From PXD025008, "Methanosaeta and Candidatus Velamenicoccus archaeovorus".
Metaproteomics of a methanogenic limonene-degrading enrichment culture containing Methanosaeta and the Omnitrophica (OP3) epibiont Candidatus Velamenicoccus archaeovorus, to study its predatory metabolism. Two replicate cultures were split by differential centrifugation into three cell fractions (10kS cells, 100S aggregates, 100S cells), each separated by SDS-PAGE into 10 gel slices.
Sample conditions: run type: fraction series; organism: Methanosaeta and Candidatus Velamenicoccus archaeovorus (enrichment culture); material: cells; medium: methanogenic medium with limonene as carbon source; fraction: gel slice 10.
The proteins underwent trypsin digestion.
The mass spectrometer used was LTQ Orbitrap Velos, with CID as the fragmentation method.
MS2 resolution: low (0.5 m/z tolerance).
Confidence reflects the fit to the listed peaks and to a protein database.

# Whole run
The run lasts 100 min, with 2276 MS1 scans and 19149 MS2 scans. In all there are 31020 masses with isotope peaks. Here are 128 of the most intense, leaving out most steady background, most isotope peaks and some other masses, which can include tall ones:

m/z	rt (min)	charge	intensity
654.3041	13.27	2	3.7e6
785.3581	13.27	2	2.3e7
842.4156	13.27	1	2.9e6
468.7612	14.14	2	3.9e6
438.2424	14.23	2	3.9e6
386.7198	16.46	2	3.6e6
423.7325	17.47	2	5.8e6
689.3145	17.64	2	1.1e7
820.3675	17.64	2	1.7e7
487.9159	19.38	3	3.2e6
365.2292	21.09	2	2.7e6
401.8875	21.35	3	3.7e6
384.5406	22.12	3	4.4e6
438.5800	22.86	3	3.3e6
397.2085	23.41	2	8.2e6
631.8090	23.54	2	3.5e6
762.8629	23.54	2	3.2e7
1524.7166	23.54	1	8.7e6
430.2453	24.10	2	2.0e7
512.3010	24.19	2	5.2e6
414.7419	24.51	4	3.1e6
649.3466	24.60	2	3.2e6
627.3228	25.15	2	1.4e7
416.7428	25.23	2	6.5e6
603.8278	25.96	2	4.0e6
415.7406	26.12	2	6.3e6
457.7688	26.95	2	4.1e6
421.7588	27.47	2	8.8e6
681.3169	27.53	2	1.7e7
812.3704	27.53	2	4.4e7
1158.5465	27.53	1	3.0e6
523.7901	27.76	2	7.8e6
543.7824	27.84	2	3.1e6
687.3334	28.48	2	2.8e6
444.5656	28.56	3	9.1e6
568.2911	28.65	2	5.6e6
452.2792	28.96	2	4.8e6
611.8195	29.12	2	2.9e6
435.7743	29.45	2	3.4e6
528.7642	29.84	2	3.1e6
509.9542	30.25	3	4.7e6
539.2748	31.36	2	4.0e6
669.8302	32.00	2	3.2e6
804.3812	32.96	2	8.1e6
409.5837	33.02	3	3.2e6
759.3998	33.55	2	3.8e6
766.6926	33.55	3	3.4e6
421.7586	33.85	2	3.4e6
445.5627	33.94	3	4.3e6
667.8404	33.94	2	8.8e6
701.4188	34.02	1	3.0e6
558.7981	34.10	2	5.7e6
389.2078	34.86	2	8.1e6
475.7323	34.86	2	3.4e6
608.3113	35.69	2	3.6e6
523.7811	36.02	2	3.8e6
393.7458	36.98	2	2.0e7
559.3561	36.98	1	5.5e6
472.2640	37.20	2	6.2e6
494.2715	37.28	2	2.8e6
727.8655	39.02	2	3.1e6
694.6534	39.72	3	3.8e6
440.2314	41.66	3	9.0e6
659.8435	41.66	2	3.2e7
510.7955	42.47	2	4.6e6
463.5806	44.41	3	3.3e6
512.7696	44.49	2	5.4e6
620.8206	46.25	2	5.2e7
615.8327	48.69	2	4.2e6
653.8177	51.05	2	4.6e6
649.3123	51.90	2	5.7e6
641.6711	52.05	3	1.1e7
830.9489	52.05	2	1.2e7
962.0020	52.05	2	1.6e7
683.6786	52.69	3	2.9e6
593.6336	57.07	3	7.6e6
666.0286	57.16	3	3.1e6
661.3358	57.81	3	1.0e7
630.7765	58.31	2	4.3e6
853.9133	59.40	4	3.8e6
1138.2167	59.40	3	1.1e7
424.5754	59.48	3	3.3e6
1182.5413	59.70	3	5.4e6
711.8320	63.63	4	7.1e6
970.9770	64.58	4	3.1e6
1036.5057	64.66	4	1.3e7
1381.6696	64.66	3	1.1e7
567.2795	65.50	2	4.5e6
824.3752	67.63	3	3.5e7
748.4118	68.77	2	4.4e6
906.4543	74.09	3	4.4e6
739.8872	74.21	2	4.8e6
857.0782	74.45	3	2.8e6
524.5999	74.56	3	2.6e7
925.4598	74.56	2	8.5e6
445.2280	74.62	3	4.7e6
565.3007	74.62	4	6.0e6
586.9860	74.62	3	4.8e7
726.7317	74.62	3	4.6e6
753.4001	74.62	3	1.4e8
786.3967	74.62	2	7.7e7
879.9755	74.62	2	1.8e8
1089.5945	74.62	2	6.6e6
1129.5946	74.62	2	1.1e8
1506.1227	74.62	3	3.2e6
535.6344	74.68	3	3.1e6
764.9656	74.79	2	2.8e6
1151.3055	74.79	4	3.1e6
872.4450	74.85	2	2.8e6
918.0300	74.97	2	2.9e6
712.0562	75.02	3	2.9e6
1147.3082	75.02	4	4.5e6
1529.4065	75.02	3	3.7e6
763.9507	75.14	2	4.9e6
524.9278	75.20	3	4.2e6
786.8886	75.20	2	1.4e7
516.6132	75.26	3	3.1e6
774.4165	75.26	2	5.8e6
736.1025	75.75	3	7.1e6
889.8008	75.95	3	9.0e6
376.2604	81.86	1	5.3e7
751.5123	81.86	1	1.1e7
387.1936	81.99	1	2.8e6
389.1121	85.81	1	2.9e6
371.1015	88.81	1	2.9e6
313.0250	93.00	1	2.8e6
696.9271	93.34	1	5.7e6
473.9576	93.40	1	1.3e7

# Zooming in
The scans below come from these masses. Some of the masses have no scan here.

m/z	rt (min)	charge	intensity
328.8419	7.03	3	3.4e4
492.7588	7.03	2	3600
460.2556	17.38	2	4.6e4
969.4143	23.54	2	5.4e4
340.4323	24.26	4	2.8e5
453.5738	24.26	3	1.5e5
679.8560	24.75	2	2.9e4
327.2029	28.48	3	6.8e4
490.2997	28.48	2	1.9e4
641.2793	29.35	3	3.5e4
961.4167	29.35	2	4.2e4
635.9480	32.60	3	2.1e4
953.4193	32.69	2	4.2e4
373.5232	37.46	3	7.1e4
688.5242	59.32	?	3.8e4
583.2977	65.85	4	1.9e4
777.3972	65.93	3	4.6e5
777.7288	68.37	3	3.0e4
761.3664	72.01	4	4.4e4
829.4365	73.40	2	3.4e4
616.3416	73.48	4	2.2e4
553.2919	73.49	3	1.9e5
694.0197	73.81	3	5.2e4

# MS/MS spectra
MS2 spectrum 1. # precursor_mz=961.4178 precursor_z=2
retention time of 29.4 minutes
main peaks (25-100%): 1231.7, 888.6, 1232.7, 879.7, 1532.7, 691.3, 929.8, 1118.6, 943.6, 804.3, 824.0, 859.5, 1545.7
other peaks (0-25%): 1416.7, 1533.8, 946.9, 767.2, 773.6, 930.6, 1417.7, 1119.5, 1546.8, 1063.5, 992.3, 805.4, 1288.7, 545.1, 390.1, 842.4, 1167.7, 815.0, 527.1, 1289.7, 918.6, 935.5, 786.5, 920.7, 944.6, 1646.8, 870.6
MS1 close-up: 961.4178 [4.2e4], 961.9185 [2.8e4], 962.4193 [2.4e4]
Ion assignments: 691.3 y6, 804.3 y7, 935.5 y8, 992.3 y9, 1063.5 y10, 1532.7 y14, 767.2 y14(2+), 390.1 b5, 859.5 b9, 1118.6 b12, 1231.7 b13, 1288.7 b14, 1416.7 b15, 1545.7 b16, 773.6 b16(2+), 1646.8 b17, 824.0 b17(2+), 786.5 y7-H2O, 842.4 b9-NH3, 805.4 y7 M+1, 1119.5 b12 M+1, 1232.7 b13 M+1, 1289.7 b14 M+1, 1417.7 b15 M+1, 1533.8 y14 M+1, 1546.8 b16 M+1
Best match: M[Oxidation]GGGAPKEDAGMIGQETEQ
Probability: 99%

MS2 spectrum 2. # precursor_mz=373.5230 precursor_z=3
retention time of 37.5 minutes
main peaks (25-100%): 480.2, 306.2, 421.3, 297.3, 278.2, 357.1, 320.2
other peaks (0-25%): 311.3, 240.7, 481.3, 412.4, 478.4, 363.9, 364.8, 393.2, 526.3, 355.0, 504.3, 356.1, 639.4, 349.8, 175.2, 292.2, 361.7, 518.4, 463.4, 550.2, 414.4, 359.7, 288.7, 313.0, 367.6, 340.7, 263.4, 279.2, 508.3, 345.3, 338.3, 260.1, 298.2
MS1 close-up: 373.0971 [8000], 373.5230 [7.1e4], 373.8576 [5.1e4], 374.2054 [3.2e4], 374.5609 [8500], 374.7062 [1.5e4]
Ion assignments: 278.2 y2, 393.2 y3, 480.2 y4, 240.7 y4(2+), 297.3 y5(2+), 340.7 y6(2+), 414.4 y7(2+), 478.4 y8(2+), 292.2 b2, 526.3 b4, 639.4 b5, 320.2 b5(2+), 363.9 b6(2+), 421.3 b7(2+), 260.1 y2-H2O, 311.3 b5-H2O(2+), 412.4 b7-H2O(2+), 481.3 y4 M+1
Best match: YKFSISDMK
Probability: 99%

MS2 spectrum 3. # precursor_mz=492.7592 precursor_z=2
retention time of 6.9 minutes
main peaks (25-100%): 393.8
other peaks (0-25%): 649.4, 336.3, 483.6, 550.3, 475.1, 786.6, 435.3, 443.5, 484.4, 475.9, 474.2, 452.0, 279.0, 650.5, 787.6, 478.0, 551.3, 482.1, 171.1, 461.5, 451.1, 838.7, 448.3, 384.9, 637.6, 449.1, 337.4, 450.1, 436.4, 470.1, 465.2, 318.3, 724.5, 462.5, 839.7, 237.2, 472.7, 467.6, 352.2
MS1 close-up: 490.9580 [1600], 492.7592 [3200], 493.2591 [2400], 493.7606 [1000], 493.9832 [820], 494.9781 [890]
Ion assignments: 550.3 y5, 649.4 y6, 786.6 y7, 393.8 y7(2+), 443.5 y8(2+), 336.3 b3, 838.7 b8, 171.1 a2, 435.3 y4 or b4, 483.6 precursor-H2O(2+), 551.3 y5 M+1, 650.5 y6 M+1, 787.6 y7 M+1, 839.7 b8 M+1
Best match: VVHVDSSNK
Probability: 99%

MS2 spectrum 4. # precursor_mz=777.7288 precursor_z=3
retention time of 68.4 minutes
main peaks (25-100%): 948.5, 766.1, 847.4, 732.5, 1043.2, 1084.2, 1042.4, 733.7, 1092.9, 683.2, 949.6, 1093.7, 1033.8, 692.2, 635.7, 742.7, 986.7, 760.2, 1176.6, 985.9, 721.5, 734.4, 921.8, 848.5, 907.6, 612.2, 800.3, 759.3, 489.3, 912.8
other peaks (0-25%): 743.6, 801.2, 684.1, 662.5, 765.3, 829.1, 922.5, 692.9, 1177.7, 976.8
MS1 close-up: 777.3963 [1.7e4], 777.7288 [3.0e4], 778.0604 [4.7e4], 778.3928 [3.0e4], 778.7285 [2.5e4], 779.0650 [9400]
Ion assignments: 489.3 y4, 732.5 y6, 847.4 y7, 948.5 y8, 1176.6 y10, 662.5 y11(2+), 721.5 b8, 907.6 b10, 692.2 b14(2+), 742.7 b15(2+), 800.3 b16(2+), 829.1 b17(2+), 921.8 b18(2+), 985.9 b19(2+), 1042.4 b20(2+), 1092.9 b21(2+), 848.5 y7 M+1, 949.6 y8 M+1, 1177.7 y10 M+1
Best match: VHGGLGTVN[Deamidated]ATFDLTDGWQLTK
Probability: 85%

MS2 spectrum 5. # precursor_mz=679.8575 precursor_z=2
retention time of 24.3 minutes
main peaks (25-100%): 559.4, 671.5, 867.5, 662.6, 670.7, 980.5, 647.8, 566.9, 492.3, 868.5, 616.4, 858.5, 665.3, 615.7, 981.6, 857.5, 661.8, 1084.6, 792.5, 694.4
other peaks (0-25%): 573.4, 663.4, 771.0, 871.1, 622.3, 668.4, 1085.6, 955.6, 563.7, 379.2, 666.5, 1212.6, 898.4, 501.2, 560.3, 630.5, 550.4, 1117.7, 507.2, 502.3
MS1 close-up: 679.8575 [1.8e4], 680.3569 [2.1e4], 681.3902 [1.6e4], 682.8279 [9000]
Ion assignments: 665.3 y5, 867.5 y7, 980.5 y8, 1117.7 y9, 559.4 y9(2+), 615.7 y10(2+), 379.2 b4, 492.3 b5, 694.4 b7, 1084.6 b10, 1212.6 b11, 550.4 y9-H2O(2+), 670.7 precursor-H2O(2+), 666.5 y5 M+1, 868.5 y7 M+1, 981.6 y8 M+1, 1085.6 b10 M+1
Best match: GAIHLSDENFKK
Probability: 99%

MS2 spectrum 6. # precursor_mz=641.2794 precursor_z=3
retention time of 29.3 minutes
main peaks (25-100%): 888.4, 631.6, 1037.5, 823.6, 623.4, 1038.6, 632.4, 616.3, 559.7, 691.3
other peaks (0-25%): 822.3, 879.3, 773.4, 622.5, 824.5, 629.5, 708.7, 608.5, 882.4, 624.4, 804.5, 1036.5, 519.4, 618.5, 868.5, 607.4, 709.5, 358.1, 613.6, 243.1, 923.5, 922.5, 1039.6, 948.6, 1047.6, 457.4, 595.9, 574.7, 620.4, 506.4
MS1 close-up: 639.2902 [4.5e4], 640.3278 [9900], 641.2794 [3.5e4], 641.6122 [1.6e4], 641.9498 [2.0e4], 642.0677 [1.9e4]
Same neutral mass as scan 1, at another charge and at about the same time. A modification may sit on another residue here, which would move the fragments between the two sites. The peaks in common include that scan's b16(2+), b17(2+), y6 and y7.
Ion assignments: 506.4 y4, 691.3 y6, 804.5 y7, 559.7 b12(2+), 616.3 b13(2+), 708.7 b15(2+), 773.4 b16(2+), 823.6 b17(2+), 888.4 b18(2+), 607.4 b13-H2O(2+)
Best match: MGGGAPKEDAGM[Oxidation]IGQETEQ
Probability: 50%
Alternative assignments: M[Oxidation]GGGAPKEDAGMIGQETEQ (confidence 35%)

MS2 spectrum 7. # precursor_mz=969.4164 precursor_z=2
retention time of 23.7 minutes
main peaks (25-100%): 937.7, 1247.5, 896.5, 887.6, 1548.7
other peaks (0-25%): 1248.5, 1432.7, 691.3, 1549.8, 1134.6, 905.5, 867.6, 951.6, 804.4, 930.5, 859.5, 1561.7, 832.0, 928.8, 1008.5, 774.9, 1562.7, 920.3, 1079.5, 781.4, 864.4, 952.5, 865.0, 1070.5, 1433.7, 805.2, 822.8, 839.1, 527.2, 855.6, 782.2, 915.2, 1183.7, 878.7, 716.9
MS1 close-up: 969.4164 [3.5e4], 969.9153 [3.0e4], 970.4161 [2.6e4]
Relative to scan 1, this peptide measures about 16.00 Da heavier. Recurring here: scan 1's b9, y6 and y7. Shifted by that mass, divided by the ion's charge: scan 1's b12 to 1134.6, b13 to 1247.5, b15 to 1432.7, b16 to 1561.7, b16(2+) to 781.4.
Ion assignments: 691.3 y6, 804.4 y7, 951.6 y8, 1008.5 y9, 1079.5 y10, 1548.7 y14, 774.9 y14(2+), 839.1 y16(2+), 867.6 y17(2+), 859.5 b9, 930.5 b10, 1134.6 b12, 1247.5 b13, 1432.7 b15, 716.9 b15(2+), 1561.7 b16, 781.4 b16(2+), 832.0 b17(2+), 805.2 y7 M+1, 952.5 y8 M+1, 1248.5 b13 M+1, 1549.8 y14 M+1, 1562.7 b16 M+1
Best match: M[Oxidation]GGGAPKEDAGM[Oxidation]IGQETEQ
Probability: 99%

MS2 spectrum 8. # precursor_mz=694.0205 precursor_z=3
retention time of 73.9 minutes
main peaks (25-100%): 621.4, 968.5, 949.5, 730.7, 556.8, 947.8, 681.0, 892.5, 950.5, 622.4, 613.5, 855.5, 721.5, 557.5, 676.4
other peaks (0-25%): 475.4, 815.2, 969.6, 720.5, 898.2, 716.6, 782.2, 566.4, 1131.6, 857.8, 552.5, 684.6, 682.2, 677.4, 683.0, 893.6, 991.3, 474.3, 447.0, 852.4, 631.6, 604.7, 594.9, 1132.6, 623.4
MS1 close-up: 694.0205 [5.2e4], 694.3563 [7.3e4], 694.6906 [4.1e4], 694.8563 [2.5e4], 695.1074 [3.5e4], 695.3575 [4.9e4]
Ion assignments: 474.3 y4, 621.4 y5, 720.5 y6, 892.5 y8, 447.0 y8(2+), 949.5 y9, 475.4 y9(2+), 556.8 y10(2+), 613.5 y11(2+), 898.2 y16(2+), 947.8 y17(2+), 991.3 y18(2+), 855.5 b8, 968.5 b9, 1131.6 b10, 566.4 b10(2+), 594.9 b11(2+), 681.0 b13(2+), 730.7 b14(2+), 721.5 b14-H2O(2+), 622.4 y5 M+1, 893.6 y8 M+1, 950.5 y9 M+1, 969.6 b9 M+1, 1132.6 b10 M+1
Best match: VSVFDHGLLYGDGVFEGIR
Probability: 99%

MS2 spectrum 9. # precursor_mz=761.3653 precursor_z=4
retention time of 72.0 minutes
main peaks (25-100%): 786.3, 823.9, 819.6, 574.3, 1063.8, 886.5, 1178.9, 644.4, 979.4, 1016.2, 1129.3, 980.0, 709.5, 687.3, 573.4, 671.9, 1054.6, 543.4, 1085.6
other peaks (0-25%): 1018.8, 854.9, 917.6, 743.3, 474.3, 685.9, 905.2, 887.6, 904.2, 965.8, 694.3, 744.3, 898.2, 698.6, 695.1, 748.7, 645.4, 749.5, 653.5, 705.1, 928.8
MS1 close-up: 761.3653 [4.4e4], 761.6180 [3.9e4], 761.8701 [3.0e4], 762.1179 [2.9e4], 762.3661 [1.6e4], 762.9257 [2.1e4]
Ion assignments: 574.3 y6, 687.3 y7, 786.3 y8, 917.6 y9, 1085.6 y11, 543.4 y11(2+), 898.2 b16(2+), 979.4 b17(2+), 1063.8 b19(2+), 1129.3 b20(2+), 1178.9 b21(2+), 1054.6 b19-H2O(2+)
Best match: IQDSFNEAGFDWAGQKYPAMVLPGMAAK
Probability: 90%

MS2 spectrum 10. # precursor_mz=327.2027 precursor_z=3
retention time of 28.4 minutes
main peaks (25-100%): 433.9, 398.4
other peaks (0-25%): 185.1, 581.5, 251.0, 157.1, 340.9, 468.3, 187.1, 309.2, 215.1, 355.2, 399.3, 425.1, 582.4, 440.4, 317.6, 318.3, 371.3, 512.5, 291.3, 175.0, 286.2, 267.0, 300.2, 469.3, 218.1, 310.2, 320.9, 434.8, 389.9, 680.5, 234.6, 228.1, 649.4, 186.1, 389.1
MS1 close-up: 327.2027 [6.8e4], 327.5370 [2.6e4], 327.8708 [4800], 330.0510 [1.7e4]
Ion assignments: 355.2 y3, 468.3 y4, 581.5 y5, 680.5 y6, 340.9 y6(2+), 398.4 y7(2+), 433.9 y8(2+), 185.1 b2, 399.3 b4, 469.3 y4 M+1, 582.4 y5 M+1
Best match: IADVLIHAK
Probability: 99%

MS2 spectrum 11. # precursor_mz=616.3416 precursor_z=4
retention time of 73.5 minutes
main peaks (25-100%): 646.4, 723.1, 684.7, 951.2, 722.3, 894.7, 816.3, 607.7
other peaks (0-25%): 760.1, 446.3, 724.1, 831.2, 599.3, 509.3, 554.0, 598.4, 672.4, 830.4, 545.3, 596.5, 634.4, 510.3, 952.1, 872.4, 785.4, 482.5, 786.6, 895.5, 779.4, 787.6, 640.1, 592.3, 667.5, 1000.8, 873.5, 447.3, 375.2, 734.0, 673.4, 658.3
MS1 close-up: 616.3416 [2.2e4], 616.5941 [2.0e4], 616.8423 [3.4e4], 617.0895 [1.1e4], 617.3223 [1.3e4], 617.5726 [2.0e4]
Ion assignments: 375.2 y3, 446.3 y4, 545.3 y5, 658.3 y6, 723.1 y12(2+), 482.5 y12(3+), 830.4 y14(2+), 646.4 y16(3+), 684.7 y17(3+), 722.3 y18(3+), 760.1 y19(3+), 509.3 b5-H2O, 672.4 b6-H2O, 785.4 b7-H2O, 872.4 b8-H2O, 447.3 y4 M+1
Best match: QGILDYISKPFRQEELVATVR
Probability: 98%

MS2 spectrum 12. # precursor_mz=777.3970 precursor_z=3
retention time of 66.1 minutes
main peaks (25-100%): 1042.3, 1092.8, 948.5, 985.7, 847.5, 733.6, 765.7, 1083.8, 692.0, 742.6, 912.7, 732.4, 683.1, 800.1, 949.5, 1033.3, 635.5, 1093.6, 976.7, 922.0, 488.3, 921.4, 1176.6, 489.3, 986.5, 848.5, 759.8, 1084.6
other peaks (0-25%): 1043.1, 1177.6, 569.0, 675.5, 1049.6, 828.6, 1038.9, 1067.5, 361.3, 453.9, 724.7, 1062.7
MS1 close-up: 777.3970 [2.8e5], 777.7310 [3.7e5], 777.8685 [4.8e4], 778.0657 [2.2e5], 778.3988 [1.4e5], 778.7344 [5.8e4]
Compared with scan 4, the neutral mass is about 1.00 Da lighter. The peaks in common include scan 4's b19(2+), b20(2+), b21(2+), y4, y6, y7, y8 and y10.
Ion assignments: 361.3 y3, 489.3 y4, 675.5 y5, 732.4 y6, 847.5 y7, 948.5 y8, 1176.6 y10, 453.9 b10(2+), 635.5 b13(2+), 692.0 b14(2+), 742.6 b15(2+), 800.1 b16(2+), 828.6 b17(2+), 921.4 b18(2+), 985.7 b19(2+), 1042.3 b20(2+), 1092.8 b21(2+), 569.0 b12-H2O(2+), 848.5 y7 M+1, 949.5 y8 M+1, 1177.6 y10 M+1
Best match: VHGGLGTVNATFDLTDGWQLTK
Probability: 99%

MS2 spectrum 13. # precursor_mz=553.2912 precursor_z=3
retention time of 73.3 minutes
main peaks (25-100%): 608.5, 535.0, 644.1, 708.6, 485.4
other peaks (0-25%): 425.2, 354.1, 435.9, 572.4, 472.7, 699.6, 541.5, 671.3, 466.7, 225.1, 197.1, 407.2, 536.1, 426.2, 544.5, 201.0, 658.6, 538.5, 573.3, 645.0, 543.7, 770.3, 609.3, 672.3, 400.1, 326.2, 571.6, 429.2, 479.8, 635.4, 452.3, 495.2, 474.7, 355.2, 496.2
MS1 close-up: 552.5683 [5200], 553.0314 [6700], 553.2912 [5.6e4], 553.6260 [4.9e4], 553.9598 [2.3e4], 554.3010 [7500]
Ion assignments: 435.9 y8(2+), 485.4 y9(2+), 535.0 y10(2+), 608.5 y11(2+), 644.1 y12(2+), 708.6 y13(2+), 472.7 y13(3+), 699.6 y13-H2O(2+), 225.1 b2-H2O, 354.1 b3-H2O, 425.2 b4-H2O, 572.4 b5-H2O, 671.3 b6-H2O, 770.3 b7-H2O, 544.5 b10-H2O(2+), 355.2 b3-H2O M+1, 426.2 b4-H2O M+1, 573.3 b5-H2O M+1, 672.3 b6-H2O M+1
Best match: ELEAFVVAMDHLGVK
Probability: 99%

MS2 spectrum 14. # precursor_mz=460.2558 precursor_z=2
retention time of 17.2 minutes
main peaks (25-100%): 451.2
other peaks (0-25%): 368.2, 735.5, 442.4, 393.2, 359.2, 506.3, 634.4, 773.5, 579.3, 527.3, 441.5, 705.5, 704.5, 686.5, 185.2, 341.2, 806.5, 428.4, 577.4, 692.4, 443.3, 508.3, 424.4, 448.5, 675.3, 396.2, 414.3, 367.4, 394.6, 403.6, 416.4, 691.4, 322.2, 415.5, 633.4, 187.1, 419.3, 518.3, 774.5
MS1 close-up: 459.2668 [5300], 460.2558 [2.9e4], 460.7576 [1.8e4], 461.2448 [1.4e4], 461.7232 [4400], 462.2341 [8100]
Ion assignments: 322.2 y2, 393.2 y3, 506.3 y4, 634.4 y5, 735.5 y6, 368.2 y6(2+), 806.5 y7, 185.2 b2, 414.3 b4, 527.3 b5, 451.2 precursor-H2O(2+)
Best match: LATQIAM[Oxidation]R
Probability: 99%

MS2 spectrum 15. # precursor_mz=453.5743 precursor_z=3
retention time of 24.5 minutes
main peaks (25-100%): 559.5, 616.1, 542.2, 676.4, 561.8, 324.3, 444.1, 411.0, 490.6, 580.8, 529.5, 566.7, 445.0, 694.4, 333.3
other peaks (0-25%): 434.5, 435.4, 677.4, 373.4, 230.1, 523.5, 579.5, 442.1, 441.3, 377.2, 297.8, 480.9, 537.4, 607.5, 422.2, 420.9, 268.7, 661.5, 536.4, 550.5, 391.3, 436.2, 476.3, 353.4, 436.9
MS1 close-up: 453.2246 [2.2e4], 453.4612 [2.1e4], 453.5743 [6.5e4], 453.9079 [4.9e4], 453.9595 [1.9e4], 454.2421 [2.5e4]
The same neutral mass as scan 5, in a different charge state and at about the same time. Recurring here: that scan's b7, y9(2+) and y10(2+).
Ion assignments: 422.2 y3, 536.4 y4, 268.7 y4(2+), 333.3 y5(2+), 434.5 y7(2+), 490.6 y8(2+), 559.5 y9(2+), 373.4 y9(3+), 616.1 y10(2+), 411.0 y10(3+), 579.5 b6, 694.4 b7
Best match: GAIHLSDENFKK
Probability: 99%

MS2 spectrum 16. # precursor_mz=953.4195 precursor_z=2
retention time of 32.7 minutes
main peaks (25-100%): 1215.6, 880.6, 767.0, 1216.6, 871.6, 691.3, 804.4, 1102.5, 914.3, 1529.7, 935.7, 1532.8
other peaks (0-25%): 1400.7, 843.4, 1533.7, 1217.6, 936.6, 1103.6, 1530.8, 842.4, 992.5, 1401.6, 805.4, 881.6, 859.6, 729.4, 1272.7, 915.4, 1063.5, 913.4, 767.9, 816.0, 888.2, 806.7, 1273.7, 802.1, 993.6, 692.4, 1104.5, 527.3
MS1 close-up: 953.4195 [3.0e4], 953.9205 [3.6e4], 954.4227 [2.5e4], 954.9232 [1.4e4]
Relative to scan 1, the neutral mass is about 16.00 Da lighter. The peaks in common include that scan's y6, y7, y8, y9, y10, y14 and y14(2+). Shifted by that mass: that scan's b9 to 843.4, b12 to 1102.5, b13 to 1215.6, b14 to 1272.7, b15 to 1400.7.
Ion assignments: 691.3 y6, 804.4 y7, 935.7 y8, 992.5 y9, 1063.5 y10, 1532.8 y14, 767.0 y14(2+), 859.6 y17(2+), 888.2 y18(2+), 843.4 b9, 1102.5 b12, 1215.6 b13, 1272.7 b14, 1400.7 b15, 1529.7 b16, 816.0 b17(2+), 880.6 b18(2+), 692.4 y6 M+1, 805.4 y7 M+1, 936.6 y8 M+1, 993.6 y9 M+1, 1103.6 b12 M+1, 1216.6 b13 M+1, 1273.7 b14 M+1, 1401.6 b15 M+1, 1530.8 b16 M+1, 1533.7 y14 M+1
Best match: MGGGAPKEDAGMIGQETEQ
Probability: 99%

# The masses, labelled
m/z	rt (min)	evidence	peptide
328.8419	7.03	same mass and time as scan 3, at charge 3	VVHVDSSNK
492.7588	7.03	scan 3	VVHVDSSNK
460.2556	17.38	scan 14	LATQIAM[Oxidation]R
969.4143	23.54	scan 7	M[Oxidation]GGGAPKEDAGM[Oxidation]IGQETEQ
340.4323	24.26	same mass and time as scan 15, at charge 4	GAIHLSDENFKK
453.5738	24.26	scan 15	GAIHLSDENFKK
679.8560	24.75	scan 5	GAIHLSDENFKK
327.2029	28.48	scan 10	IADVLIHAK
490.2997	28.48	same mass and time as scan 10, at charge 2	IADVLIHAK
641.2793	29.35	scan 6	MGGGAPKEDAGM[Oxidation]IGQETEQ (site uncertain)
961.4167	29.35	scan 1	M[Oxidation]GGGAPKEDAGMIGQETEQ
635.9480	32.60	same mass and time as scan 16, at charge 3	MGGGAPKEDAGMIGQETEQ
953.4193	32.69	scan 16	MGGGAPKEDAGMIGQETEQ
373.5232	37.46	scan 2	YKFSISDMK
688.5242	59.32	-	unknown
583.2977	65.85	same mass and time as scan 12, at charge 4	VHGGLGTVNATFDLTDGWQLTK
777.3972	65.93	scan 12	VHGGLGTVNATFDLTDGWQLTK
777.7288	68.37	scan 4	VHGGLGTVN[Deamidated]ATFDLTDGWQLTK
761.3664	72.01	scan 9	IQDSFNEAGFDWAGQKYPAMVLPGMAAK
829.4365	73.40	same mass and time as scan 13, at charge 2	ELEAFVVAMDHLGVK
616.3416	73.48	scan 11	QGILDYISKPFRQEELVATVR
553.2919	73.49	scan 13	ELEAFVVAMDHLGVK
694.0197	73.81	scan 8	VSVFDHGLLYGDGVFEGIR